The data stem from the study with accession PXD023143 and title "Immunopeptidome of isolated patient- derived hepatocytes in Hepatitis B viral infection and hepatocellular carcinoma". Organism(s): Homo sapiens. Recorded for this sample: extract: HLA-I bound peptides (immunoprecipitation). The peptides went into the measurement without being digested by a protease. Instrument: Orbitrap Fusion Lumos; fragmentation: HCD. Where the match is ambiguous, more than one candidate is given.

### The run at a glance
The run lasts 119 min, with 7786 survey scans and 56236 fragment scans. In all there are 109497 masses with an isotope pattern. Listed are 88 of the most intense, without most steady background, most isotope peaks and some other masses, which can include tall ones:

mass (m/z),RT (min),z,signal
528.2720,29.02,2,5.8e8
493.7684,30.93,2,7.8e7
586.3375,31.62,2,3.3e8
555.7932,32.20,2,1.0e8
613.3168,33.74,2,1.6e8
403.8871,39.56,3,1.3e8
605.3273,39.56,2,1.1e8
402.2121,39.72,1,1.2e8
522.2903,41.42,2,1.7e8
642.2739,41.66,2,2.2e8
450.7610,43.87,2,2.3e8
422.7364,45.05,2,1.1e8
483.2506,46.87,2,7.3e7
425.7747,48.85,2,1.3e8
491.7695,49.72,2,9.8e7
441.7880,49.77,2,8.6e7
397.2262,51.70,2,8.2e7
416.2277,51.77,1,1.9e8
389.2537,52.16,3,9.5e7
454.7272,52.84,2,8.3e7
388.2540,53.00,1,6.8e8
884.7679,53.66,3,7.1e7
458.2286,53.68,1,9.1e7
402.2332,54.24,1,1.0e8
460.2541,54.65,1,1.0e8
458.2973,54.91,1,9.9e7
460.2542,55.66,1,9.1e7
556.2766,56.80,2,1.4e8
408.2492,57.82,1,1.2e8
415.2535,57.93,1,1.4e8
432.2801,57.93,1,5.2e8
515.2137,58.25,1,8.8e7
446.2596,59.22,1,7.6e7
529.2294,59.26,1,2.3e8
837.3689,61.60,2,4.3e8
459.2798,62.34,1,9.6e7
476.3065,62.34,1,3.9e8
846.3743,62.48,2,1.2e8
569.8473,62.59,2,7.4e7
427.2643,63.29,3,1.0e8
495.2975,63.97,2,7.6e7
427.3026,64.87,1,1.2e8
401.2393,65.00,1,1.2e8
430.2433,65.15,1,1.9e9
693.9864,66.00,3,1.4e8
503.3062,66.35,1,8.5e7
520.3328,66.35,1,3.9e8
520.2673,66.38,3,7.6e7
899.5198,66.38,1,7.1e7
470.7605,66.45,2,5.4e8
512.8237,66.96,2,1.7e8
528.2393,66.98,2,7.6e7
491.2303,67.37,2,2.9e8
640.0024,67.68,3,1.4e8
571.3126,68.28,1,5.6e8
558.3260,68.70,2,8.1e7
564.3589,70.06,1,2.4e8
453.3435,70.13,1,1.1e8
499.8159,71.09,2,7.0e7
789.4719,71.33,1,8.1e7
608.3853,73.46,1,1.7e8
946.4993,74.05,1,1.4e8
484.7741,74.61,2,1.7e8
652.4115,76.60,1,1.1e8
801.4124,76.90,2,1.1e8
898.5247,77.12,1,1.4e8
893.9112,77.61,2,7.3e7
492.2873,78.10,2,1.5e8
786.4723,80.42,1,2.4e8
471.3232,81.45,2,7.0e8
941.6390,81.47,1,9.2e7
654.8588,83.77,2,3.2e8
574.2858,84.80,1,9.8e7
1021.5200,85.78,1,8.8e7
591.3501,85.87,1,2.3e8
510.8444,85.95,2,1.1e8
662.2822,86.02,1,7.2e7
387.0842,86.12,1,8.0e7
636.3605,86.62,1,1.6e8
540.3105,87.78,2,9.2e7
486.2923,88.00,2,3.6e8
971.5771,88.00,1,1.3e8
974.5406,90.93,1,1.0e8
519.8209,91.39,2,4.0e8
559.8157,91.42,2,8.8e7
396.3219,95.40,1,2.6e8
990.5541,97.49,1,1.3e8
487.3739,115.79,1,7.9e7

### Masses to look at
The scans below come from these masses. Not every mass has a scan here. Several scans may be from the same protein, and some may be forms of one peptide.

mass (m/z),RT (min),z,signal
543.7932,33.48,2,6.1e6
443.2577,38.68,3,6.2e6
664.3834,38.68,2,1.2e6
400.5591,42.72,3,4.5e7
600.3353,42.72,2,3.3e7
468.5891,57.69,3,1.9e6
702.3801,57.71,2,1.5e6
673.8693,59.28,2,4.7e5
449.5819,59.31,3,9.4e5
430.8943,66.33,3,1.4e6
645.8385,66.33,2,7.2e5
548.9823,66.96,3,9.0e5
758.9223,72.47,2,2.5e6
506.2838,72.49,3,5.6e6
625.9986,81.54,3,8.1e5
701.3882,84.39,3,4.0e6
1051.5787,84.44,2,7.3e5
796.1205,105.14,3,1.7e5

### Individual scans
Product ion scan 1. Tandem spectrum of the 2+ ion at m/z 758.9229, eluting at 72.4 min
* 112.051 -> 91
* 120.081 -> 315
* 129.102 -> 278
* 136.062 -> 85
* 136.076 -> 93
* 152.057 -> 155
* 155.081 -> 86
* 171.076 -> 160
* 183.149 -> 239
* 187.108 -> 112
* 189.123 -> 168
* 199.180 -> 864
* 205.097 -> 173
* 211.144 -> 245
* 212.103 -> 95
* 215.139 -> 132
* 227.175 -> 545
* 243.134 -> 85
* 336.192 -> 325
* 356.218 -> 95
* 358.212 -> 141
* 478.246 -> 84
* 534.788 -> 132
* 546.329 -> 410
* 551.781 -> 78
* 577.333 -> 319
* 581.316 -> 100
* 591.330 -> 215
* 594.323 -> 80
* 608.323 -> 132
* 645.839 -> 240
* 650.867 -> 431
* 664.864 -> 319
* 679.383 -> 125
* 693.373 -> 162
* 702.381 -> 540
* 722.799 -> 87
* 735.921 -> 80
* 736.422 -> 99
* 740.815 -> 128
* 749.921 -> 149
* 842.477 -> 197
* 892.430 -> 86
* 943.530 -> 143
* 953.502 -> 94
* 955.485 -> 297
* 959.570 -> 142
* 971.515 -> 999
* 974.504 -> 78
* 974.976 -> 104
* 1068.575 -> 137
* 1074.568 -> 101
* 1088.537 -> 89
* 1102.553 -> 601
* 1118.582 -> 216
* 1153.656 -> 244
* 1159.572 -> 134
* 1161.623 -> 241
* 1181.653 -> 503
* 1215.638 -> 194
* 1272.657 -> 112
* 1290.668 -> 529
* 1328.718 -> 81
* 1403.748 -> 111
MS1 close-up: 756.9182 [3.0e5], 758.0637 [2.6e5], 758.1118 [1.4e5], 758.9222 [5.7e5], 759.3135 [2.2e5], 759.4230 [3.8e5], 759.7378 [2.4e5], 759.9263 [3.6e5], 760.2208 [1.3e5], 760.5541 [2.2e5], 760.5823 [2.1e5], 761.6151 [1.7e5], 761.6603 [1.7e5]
Ranked matches:
1. ILESDRKEPLFGI, secure, 99%
Assignments: 120.081 [immonium F]; 183.149 [int(PL-CO)]; 189.123 [y2]; 199.180 [a2]; 205.097 [int(FG)]; 211.144 [int(PL)]; 215.139 [int(LE-CO)]; 227.175 [b2]; 243.134 [int(LE)]; 336.192 [y3]; 356.218 [b3]; 358.212 [int(PLF)]; 534.788 [b9²⁺]; 546.329 [y5]; 581.316 [y10²⁺]; 591.330 [b10²⁺]; 645.839 [y11²⁺]; 664.864 [b11²⁺]; 693.373 [b12²⁺]; 702.381 [y12²⁺]; 749.921 [prec-H2O²⁺]; 842.477 [b7]; 953.502 [b8-H2O]; 959.570 [y8]; 971.515 [b8]; 1068.575 [b9]; 1153.656 [a10]; 1161.623 [y10]; 1181.653 [b10]; 1272.657 [y11-H2O]; 1290.668 [y11]; 1328.718 [b11]; 1403.748 [y12]

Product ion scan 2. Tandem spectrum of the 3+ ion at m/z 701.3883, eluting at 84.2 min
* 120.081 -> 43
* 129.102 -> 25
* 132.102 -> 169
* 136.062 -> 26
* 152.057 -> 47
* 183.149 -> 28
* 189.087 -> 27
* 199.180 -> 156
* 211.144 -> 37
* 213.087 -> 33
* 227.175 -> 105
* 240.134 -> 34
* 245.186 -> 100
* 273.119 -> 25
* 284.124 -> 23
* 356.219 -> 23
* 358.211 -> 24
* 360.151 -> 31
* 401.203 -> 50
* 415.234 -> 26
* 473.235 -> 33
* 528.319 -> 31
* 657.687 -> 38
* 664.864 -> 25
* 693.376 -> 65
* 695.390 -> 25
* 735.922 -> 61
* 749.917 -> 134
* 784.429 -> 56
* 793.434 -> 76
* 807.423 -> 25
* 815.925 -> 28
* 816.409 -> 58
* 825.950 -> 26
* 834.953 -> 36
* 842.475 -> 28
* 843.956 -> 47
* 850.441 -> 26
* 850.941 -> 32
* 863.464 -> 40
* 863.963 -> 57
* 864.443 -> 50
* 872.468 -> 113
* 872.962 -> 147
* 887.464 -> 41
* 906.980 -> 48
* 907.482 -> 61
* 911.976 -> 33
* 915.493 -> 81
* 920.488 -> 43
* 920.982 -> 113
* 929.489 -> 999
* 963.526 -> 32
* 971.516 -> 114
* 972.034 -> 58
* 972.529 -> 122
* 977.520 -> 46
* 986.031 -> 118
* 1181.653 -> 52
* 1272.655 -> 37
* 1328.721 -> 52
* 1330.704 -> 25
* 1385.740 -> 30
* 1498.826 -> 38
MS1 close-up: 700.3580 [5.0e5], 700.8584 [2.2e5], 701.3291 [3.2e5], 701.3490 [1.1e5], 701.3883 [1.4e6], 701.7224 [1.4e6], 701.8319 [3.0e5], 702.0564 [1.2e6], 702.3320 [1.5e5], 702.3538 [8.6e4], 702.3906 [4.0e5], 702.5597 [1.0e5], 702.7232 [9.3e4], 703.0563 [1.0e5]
Compared with scan 1, the neutral mass is about 585.31 Da heavier. Recurring here: that scan's b2, b3, b7, b8, b10, b11, b11²⁺ and b12²⁺.
Ranked matches:
1. ILESDRKEPLFGISTGNLI, secure, 99%
Assignments: 120.081 [immonium F]; 132.102 [y1]; 183.149 [int(PL-CO)]; 189.087 [int(ST)]; 199.180 [a2]; 211.144 [int(PL)]; 227.175 [b2]; 245.186 [y2]; 273.119 [int(TGN)]; 356.219 [b3]; 358.211 [int(PLF)]; 360.151 [int(STGN)]; 415.234 [int(PLFG)]; 528.319 [int(PLFGI)]; 664.864 [b11²⁺]; 693.376 [b12²⁺]; 695.390 [prec-H2O³⁺]; 749.917 [b13²⁺]; 784.429 [b14-H2O²⁺]; 793.434 [b14²⁺]; 834.953 [b15-H2O²⁺]; 842.475 [b7]; 843.956 [b15²⁺]; 863.464 [b16-H2O²⁺]; 863.963 [b16-H2O²⁺ iso1]; 872.468 [b16²⁺]; 872.962 [b16²⁺ iso1]; 920.488 [b17-H2O²⁺]; 920.982 [b17-NH3²⁺]; 929.489 [b17²⁺]; 971.516 [b8]; 977.520 [b18-NH3²⁺]; 986.031 [b18²⁺]; 1181.653 [b10]; 1328.721 [b11]; 1385.740 [b12]; 1498.826 [b13]

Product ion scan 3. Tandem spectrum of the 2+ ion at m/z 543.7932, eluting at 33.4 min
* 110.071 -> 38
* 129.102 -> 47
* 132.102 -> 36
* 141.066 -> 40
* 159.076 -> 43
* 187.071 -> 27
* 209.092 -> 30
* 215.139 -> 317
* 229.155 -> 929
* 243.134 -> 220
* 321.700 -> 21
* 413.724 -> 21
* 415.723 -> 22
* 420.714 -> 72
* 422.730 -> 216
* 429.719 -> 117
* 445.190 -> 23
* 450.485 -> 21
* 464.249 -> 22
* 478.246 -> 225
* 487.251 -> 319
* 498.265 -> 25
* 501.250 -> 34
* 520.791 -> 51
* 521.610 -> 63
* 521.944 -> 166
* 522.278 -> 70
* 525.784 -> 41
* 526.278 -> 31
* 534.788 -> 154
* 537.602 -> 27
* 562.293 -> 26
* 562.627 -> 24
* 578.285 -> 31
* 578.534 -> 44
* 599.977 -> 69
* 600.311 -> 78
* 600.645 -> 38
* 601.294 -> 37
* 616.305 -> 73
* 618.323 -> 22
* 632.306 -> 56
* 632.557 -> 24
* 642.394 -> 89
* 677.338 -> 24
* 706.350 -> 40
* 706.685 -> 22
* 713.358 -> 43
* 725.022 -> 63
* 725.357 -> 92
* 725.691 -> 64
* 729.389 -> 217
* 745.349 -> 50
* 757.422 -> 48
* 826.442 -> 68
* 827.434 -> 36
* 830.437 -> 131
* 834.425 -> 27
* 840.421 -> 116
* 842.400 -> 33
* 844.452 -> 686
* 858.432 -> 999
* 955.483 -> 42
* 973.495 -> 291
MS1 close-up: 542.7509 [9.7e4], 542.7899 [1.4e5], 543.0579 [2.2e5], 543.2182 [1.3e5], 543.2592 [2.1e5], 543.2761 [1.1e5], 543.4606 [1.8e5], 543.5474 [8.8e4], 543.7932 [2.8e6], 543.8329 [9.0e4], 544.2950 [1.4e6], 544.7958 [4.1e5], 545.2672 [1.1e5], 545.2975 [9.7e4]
Against scan 1, this peptide measures about 430.26 Da lighter. Shifted by that mass, divided by the ion's charge: that scan's b12²⁺ to 478.246 (b8²⁺ here), y12 to 973.495 (y8 here), y12²⁺ to 487.251 (y8²⁺ here).
Ranked matches:
1. LESDRKEPL, secure, 99%
Assignments: 132.102 [y1]; 215.139 [a2]; 229.155 [y2]; 243.134 [b2]; 321.700 [y5²⁺]; 413.724 [y7-H2O²⁺]; 420.714 [b7-H2O²⁺]; 422.730 [y7²⁺]; 429.719 [b7²⁺]; 445.190 [b4]; 478.246 [b8²⁺]; 487.251 [y8²⁺]; 534.788 [prec-H2O²⁺]; 601.294 [b5]; 642.394 [y5]; 729.389 [b6]; 757.422 [y6]; 826.442 [y7-H2O]; 830.437 [a7]; 840.421 [b7-H2O]; 844.452 [y7]; 858.432 [b7]; 955.483 [b8]; 973.495 [y8]

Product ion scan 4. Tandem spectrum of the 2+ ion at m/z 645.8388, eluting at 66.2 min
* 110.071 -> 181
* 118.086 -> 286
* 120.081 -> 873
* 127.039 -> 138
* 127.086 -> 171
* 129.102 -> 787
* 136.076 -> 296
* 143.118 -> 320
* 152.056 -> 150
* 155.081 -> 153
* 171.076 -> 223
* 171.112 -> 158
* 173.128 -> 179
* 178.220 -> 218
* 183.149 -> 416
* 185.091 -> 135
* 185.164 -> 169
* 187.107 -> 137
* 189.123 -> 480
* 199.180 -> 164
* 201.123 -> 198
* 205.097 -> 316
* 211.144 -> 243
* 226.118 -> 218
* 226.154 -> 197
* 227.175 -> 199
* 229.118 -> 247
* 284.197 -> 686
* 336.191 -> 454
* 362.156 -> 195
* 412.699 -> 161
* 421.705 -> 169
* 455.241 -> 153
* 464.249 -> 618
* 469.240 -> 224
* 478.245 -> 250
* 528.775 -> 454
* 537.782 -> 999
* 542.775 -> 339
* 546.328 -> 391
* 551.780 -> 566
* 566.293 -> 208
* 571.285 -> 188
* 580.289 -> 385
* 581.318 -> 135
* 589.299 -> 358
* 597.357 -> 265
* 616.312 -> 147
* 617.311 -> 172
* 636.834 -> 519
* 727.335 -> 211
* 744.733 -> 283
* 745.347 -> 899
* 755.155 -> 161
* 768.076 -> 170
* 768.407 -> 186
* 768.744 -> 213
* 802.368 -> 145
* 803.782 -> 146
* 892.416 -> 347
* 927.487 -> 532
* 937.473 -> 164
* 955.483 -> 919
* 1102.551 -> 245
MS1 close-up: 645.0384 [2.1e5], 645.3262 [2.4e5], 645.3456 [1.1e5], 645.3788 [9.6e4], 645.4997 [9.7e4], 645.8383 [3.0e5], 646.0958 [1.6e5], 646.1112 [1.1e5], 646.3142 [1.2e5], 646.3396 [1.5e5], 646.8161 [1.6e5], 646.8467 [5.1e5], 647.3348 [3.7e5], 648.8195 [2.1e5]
Compared with scan 1, the neutral mass is about 226.17 Da lighter. Shared peaks include that scan's y2, y3, y5 and y10²⁺. Moved by the same mass, divided by the ion's charge: scan 1's b8 to 745.347 (b6 here), b9²⁺ to 421.705 (b7²⁺ here), b10 to 955.483 (b8 here), b10²⁺ to 478.245 (b8²⁺ here), b11 to 1102.551 (b9 here).
Ranked matches:
1. ESDRKEPLFGI, secure, 99%
Assignments: 120.081 [immonium F]; 171.112 [y2-H2O]; 189.123 [y2]; 336.191 [y3]; 412.699 [b7-H2O²⁺]; 421.705 [b7²⁺]; 469.240 [b8-H2O²⁺]; 478.245 [b8²⁺]; 542.775 [b9-H2O²⁺]; 546.328 [y5]; 551.780 [b9²⁺]; 571.285 [b10-H2O²⁺]; 580.289 [b10²⁺]; 581.318 [y10²⁺]; 636.834 [prec-H2O²⁺]; 727.335 [b6-H2O]; 745.347 [b6]; 927.487 [a8]; 937.473 [b8-H2O]; 955.483 [b8]; 1102.551 [b9]

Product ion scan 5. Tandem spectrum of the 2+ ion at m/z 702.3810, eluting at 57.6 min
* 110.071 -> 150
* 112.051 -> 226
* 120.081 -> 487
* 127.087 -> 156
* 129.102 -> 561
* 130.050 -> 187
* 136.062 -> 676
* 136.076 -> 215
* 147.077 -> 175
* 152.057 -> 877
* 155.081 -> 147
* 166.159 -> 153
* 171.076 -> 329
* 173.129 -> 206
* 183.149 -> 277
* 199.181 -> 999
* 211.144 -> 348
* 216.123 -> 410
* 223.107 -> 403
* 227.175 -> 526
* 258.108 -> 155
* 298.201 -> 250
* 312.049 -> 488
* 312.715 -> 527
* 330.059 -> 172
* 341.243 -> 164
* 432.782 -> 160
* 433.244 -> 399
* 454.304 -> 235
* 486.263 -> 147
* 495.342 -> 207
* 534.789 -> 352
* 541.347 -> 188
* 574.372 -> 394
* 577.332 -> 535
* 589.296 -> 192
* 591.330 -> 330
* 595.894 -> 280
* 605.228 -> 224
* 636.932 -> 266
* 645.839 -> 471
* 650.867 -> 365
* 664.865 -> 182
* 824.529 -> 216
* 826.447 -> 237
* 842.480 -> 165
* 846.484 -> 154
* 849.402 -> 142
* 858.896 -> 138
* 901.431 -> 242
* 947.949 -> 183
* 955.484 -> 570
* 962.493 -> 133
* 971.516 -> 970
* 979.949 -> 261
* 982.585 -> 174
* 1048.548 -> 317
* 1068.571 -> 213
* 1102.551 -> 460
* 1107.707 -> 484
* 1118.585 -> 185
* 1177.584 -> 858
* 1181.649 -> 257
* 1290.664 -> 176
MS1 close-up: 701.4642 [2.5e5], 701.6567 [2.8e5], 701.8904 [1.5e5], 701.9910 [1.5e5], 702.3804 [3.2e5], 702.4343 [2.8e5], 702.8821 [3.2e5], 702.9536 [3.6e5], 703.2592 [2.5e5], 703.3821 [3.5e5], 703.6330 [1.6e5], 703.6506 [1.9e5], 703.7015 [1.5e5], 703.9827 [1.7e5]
Relative to scan 1, the neutral mass is about 113.08 Da lighter. The peaks in common include that scan's b2, b7, b8, b9, b9²⁺, b10, b10²⁺ and b11²⁺. Moved by the same mass: scan 1's y3 to 223.107 (y2 here), y5 to 433.244 (y4 here), y8 to 846.484 (y7 here), y10 to 1048.548 (y9 here), y11 to 1177.584 (y10 here).
Ranked matches:
1. ILESDRKEPLFG, secure, 99%
Assignments: 120.081 [immonium F]; 199.181 [a2]; 223.107 [y2]; 227.175 [b2]; 433.244 [y4]; 486.263 [b8²⁺]; 534.789 [b9²⁺]; 589.296 [y10²⁺]; 591.330 [b10²⁺]; 645.839 [y11²⁺]; 664.865 [b11²⁺]; 842.480 [b7]; 846.484 [y7]; 971.516 [b8]; 1048.548 [y9]; 1068.571 [b9]; 1177.584 [y10]; 1181.649 [b10]; 1290.664 [y11]

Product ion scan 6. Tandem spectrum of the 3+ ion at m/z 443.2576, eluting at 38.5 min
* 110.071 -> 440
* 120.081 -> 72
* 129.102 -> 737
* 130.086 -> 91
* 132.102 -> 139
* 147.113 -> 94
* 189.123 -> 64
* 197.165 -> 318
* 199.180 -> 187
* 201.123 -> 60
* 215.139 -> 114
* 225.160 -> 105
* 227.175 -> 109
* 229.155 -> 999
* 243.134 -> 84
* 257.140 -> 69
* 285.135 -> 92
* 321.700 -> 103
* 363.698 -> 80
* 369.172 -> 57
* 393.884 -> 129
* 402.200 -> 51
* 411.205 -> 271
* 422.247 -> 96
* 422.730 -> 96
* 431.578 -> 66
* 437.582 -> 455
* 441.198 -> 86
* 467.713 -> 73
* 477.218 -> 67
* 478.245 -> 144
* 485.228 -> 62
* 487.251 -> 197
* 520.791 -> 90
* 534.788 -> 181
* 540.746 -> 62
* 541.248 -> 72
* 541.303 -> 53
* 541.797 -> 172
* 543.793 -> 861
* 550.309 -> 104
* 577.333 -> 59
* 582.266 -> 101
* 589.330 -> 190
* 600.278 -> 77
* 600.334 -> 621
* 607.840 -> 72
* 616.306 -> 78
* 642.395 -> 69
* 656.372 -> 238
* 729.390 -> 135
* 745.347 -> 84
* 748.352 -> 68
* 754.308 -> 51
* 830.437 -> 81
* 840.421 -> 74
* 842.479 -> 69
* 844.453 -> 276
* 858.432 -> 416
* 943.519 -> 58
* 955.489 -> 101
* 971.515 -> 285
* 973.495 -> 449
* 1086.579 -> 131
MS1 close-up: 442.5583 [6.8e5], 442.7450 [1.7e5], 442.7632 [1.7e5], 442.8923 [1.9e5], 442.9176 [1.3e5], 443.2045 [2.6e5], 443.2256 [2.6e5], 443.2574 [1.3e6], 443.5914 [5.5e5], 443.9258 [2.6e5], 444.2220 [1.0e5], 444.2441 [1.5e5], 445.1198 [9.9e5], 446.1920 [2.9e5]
Against scan 3, this peptide measures about 241.18 Da heavier. The peaks in common include scan 3's y1, y2, y5, y5²⁺, y7, y7²⁺, y8 and y8²⁺. Moved by the same mass, divided by the ion's charge: scan 3's b5 to 842.479 (b7 here), b7²⁺ to 550.309 (b9²⁺ here).
Ranked matches:
1. KILESDRKEPL, secure, 99%
Assignments: 132.102 [y1]; 199.180 [int(IL-CO)]; 215.139 [int(LE-CO)]; 225.160 [b2-NH3]; 227.175 [int(IL)]; 229.155 [y2]; 243.134 [int(LE)]; 321.700 [y5²⁺]; 422.730 [y7²⁺]; 437.582 [prec-NH3³⁺]; 478.245 [y8-H2O²⁺]; 487.251 [y8²⁺]; 534.788 [y9-H2O²⁺]; 541.303 [b9-H2O²⁺]; 541.797 [b9-NH3²⁺]; 543.793 [y9²⁺]; 550.309 [b9²⁺]; 600.334 [y10²⁺]; 642.395 [y5]; 842.479 [b7]; 844.453 [y7]; 955.489 [y8-H2O]; 973.495 [y8]; 1086.579 [y9]

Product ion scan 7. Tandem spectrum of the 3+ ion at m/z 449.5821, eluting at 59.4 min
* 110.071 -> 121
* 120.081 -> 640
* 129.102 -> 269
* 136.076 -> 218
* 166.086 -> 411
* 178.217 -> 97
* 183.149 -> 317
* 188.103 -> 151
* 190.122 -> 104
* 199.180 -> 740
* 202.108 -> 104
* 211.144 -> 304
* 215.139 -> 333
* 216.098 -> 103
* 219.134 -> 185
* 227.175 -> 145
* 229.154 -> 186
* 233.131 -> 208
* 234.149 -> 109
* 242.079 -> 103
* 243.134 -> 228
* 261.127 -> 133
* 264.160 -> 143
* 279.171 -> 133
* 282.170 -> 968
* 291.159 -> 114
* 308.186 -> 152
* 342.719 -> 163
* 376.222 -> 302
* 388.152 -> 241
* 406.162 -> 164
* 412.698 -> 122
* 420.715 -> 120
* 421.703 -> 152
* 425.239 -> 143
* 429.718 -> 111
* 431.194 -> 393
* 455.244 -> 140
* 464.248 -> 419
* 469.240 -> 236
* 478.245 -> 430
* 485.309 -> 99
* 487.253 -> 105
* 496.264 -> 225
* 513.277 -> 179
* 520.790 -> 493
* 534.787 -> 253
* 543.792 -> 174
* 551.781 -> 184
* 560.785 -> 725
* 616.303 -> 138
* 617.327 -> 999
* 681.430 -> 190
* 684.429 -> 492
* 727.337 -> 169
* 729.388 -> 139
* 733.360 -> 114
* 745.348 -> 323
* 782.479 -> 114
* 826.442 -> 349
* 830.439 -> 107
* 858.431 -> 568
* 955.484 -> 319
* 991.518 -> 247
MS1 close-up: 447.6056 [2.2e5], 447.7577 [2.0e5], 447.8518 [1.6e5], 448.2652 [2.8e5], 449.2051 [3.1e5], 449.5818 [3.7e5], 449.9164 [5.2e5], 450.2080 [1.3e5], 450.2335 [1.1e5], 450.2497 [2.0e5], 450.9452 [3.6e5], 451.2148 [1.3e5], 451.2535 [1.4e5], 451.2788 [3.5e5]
Compared with scan 5, the neutral mass is about 57.02 Da lighter. Shared peaks include that scan's b2 and b9²⁺. Shifted by that mass, divided by the ion's charge: scan 5's y2 to 166.086 (y1 here), y4 to 376.222 (y3 here), y9 to 991.518 (y8 here), y10²⁺ to 560.785 (y9²⁺ here), y11²⁺ to 617.327 (y10²⁺ here).
Ranked matches:
1. ILESDRKEPLF, secure, 99%
Assignments: 120.081 [immonium F]; 166.086 [y1]; 199.180 [a2]; 227.175 [b2]; 279.171 [y2]; 376.222 [y3]; 425.239 [b4-H2O]; 487.253 [y4-H2O]; 496.264 [y8²⁺]; 534.787 [b9²⁺]; 551.781 [y9-H2O²⁺]; 560.785 [y9²⁺]; 617.327 [y10²⁺]; 991.518 [y8]

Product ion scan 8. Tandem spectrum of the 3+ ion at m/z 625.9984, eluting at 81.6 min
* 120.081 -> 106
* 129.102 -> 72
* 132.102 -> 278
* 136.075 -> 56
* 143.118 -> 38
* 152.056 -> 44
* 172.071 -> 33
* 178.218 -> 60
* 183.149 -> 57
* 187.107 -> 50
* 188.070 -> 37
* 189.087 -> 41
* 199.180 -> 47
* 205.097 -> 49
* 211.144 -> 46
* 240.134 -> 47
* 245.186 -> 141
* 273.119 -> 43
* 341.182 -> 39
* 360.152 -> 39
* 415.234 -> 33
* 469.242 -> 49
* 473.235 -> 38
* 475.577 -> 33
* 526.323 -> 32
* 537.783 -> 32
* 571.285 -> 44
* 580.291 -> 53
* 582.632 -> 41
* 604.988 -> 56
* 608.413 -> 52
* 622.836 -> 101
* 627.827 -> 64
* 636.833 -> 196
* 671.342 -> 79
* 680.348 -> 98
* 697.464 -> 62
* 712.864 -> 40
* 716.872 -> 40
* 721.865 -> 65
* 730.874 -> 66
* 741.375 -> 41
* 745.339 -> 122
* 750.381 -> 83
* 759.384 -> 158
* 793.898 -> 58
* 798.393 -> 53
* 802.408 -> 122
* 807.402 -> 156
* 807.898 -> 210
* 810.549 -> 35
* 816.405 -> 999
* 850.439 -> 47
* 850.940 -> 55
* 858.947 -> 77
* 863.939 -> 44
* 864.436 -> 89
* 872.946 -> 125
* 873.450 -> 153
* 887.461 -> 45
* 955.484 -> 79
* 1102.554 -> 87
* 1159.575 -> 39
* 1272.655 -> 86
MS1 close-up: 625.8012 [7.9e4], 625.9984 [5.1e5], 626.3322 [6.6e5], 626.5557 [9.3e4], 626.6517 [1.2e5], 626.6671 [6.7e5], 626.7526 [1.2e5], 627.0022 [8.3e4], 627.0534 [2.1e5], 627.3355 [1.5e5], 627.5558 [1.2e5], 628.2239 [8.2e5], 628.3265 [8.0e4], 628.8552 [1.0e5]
Against scan 2, this peptide measures about 226.17 Da lighter. The peaks in common include scan 2's y1 and y2. Shifted by that mass, divided by the ion's charge: that scan's b10 to 955.484 (b8 here), b11 to 1102.554 (b9 here), b12 to 1159.575 (b10 here), b12²⁺ to 580.291 (b10²⁺ here), b13 to 1272.655 (b11 here).
Ranked matches:
1. ESDRKEPLFGISTGNLI, secure, 99%
Assignments: 120.081 [immonium F]; 132.102 [y1]; 172.071 [int(GN)]; 183.149 [int(PL-CO)]; 189.087 [a2]; 205.097 [int(FG)]; 211.144 [int(PL)]; 245.186 [y2]; 273.119 [int(TGN)]; 360.152 [int(STGN)]; 415.234 [int(PLFG)]; 469.242 [b8-H2O²⁺]; 571.285 [b10-H2O²⁺]; 580.291 [b10²⁺]; 627.827 [b11-H2O²⁺]; 636.833 [b11²⁺]; 671.342 [b12-H2O²⁺]; 680.348 [b12²⁺]; 721.865 [b13-H2O²⁺]; 730.874 [b13²⁺]; 750.381 [b14-H2O²⁺]; 759.384 [b14²⁺]; 807.402 [b15-H2O²⁺]; 807.898 [b15-NH3²⁺]; 816.405 [b15²⁺]; 863.939 [b16-H2O²⁺]; 864.436 [b16-NH3²⁺]; 872.946 [b16²⁺]; 873.450 [b16²⁺ iso1]; 955.484 [b8]; 1102.554 [b9]; 1159.575 [b10]; 1272.655 [b11]

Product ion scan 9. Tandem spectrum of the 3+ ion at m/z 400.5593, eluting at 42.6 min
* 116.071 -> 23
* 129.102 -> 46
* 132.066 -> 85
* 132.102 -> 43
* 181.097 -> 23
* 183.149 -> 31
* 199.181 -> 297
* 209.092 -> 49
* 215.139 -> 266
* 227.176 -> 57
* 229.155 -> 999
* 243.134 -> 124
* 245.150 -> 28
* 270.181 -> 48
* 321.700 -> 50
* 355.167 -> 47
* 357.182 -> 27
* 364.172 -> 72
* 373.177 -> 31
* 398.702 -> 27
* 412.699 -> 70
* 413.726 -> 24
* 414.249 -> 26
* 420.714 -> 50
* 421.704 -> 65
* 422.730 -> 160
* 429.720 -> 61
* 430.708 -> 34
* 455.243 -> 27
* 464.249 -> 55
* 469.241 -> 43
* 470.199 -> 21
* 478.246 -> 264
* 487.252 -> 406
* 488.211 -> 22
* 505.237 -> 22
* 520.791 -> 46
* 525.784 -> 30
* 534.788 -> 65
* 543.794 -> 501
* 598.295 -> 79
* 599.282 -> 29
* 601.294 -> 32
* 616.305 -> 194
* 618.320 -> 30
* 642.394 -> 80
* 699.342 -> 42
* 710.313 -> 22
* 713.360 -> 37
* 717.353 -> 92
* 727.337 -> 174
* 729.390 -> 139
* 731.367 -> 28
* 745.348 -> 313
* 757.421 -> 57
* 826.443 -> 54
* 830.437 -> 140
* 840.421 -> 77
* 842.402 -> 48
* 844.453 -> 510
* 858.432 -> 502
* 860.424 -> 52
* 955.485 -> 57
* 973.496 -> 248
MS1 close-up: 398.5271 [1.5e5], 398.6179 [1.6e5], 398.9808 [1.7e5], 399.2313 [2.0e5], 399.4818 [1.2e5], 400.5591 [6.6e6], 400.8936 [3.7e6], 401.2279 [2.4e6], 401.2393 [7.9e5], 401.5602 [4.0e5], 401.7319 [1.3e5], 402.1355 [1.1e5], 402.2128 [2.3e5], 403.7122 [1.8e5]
Compared with scan 3, this peptide measures about 113.08 Da heavier. Shared peaks include that scan's y2, y5, y5²⁺, y6, y7, y7²⁺, y8 and y8²⁺. Moved by the same mass, divided by the ion's charge: that scan's b8²⁺ to 534.788 (b9²⁺ here).
Ranked matches:
1. ILESDRKEPL, secure, 99%
Assignments: 132.102 [y1]; 199.181 [a2]; 215.139 [int(LE-CO)]; 227.176 [b2]; 229.155 [y2]; 243.134 [int(LE)]; 321.700 [y5²⁺]; 413.726 [y7-H2O²⁺]; 414.249 [int(RKE)]; 422.730 [y7²⁺]; 478.246 [y8-H2O²⁺]; 487.252 [y8²⁺]; 488.211 [int(ESDR)]; 525.784 [b9-H2O²⁺]; 534.788 [b9²⁺]; 543.794 [y9²⁺]; 642.394 [y5]; 757.421 [y6]; 826.443 [y7-H2O]; 844.453 [y7]; 955.485 [y8-H2O]; 973.496 [y8]

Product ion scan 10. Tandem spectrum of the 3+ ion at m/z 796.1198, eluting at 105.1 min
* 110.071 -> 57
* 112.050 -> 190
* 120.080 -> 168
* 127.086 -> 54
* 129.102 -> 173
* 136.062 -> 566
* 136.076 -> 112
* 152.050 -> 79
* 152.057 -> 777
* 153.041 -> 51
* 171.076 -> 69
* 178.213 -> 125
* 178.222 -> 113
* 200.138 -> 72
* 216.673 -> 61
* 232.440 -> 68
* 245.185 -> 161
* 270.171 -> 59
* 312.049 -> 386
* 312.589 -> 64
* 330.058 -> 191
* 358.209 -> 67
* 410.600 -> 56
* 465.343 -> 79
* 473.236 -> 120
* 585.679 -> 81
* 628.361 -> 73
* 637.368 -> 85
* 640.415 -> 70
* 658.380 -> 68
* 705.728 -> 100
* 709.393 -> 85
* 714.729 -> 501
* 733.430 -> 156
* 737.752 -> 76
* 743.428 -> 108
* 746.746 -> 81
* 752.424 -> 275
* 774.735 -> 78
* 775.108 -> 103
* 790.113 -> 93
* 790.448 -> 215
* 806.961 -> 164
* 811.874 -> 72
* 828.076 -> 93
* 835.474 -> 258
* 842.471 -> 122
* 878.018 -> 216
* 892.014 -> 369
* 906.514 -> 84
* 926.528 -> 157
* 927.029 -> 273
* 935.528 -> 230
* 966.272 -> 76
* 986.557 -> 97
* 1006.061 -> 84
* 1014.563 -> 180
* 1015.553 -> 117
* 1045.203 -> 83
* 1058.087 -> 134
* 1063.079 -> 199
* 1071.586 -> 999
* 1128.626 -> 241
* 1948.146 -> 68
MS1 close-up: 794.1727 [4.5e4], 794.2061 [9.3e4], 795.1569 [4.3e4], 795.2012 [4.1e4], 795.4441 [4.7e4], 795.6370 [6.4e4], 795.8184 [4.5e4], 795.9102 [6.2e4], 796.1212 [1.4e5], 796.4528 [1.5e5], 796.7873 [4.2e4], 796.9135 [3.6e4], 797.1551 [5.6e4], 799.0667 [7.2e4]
Against scan 2, the neutral mass is about 284.19 Da heavier. The peaks in common include scan 2's y2. Shifted by that mass, divided by the ion's charge: scan 2's b3 to 640.415 (b5 here), b11²⁺ to 806.961 (b13²⁺ here), b12²⁺ to 835.474 (b14²⁺ here), b13²⁺ to 892.014 (b15²⁺ here), b14²⁺ to 935.528 (b16²⁺ here).
Ranked matches:
1. RKILESDRKEPLFGISTGNLI, secure, 98%
Assignments: 120.080 [immonium F]; 245.185 [y2]; 628.361 [b10²⁺]; 640.415 [b5]; 733.430 [b12²⁺]; 790.113 [prec-H2O³⁺]; 790.448 [prec-NH3³⁺]; 806.961 [b13²⁺]; 835.474 [b14²⁺]; 842.471 [b7]; 892.014 [b15²⁺]; 926.528 [b16-H2O²⁺]; 927.029 [b16-H2O²⁺ iso1]; 935.528 [b16²⁺]; 1006.061 [b18-NH3²⁺]; 1014.563 [b18²⁺]; 1063.079 [b19-NH3²⁺]; 1071.586 [b19²⁺]

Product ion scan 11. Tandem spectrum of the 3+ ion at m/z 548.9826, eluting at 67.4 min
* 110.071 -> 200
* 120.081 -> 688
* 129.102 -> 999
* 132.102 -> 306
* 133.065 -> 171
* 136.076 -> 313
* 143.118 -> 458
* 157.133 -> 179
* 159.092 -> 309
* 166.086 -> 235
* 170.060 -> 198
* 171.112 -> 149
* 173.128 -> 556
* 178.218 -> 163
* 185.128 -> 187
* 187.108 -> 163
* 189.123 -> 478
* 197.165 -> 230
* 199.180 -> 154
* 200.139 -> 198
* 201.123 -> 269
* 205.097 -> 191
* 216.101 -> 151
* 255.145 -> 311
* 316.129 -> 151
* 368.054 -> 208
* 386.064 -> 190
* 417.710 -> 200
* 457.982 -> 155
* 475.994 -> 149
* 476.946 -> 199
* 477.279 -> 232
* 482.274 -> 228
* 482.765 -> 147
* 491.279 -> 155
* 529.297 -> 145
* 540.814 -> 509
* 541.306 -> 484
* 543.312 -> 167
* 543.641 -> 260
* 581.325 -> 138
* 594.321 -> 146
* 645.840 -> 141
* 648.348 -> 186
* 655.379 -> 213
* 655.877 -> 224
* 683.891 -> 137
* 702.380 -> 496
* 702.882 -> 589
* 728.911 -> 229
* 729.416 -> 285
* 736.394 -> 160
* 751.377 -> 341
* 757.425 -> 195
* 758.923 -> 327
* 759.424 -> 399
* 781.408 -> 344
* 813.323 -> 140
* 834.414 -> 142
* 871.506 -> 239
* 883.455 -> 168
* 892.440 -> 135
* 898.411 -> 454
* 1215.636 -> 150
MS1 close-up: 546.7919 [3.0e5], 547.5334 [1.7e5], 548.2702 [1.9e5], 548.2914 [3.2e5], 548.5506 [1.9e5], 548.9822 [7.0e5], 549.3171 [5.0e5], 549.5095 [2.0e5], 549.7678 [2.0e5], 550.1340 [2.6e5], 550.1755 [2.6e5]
Relative to scan 1, this peptide measures about 128.09 Da heavier. The peaks in common include scan 1's y2, y11²⁺ and y12²⁺. Moved by the same mass, divided by the ion's charge: scan 1's b10²⁺ to 655.379 (b11²⁺ here), b11²⁺ to 728.911 (b12²⁺ here), b12²⁺ to 757.425 (b13²⁺ here).
Ranked matches:
1. KILESDRKEPLFGI, secure, 99%
Assignments: 120.081 [immonium F]; 132.102 [y1]; 171.112 [y2-H2O]; 189.123 [y2]; 477.279 [b8-NH3²⁺]; 541.306 [b9-H2O²⁺]; 543.312 [prec-NH3³⁺]; 645.840 [y11²⁺]; 655.379 [b11²⁺]; 655.877 [b11²⁺ iso1]; 702.380 [y12²⁺]; 702.882 [y12²⁺ iso1]; 728.911 [b12²⁺]; 729.416 [b12²⁺ iso1]; 757.425 [b13²⁺]; 758.923 [y13²⁺]; 759.424 [y13²⁺ iso1]

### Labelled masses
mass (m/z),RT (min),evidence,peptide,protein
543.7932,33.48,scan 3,LESDRKEPL,CPS1
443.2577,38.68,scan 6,KILESDRKEPL,CPS1
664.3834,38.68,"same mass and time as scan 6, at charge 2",KILESDRKEPL,CPS1
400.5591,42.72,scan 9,ILESDRKEPL,CPS1
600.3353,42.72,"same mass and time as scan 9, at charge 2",ILESDRKEPL,CPS1
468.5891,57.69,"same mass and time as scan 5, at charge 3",ILESDRKEPLFG,CPS1
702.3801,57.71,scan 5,ILESDRKEPLFG,CPS1
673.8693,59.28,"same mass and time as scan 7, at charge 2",ILESDRKEPLF,CPS1
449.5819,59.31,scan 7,ILESDRKEPLF,CPS1
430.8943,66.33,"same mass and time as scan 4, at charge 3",ESDRKEPLFGI,CPS1
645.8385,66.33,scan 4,ESDRKEPLFGI,CPS1
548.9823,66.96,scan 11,KILESDRKEPLFGI,CPS1
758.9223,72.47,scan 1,ILESDRKEPLFGI,CPS1
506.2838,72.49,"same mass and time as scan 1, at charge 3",ILESDRKEPLFGI,CPS1
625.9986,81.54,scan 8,ESDRKEPLFGISTGNLI,CPS1
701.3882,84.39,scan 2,ILESDRKEPLFGISTGNLI,CPS1
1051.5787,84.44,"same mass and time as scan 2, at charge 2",ILESDRKEPLFGISTGNLI,CPS1
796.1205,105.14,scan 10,RKILESDRKEPLFGISTGNLI,CPS1

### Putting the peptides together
- Scans 1, 2, 3, 4, 5, 6, 7, 8, 9, 10 and 11: 11 peptides of Carbamoyl-phosphate synthase [ammonia], mitochondrial (CPS1, P31327). These scans cover residues 279-299 of its 1500 residues.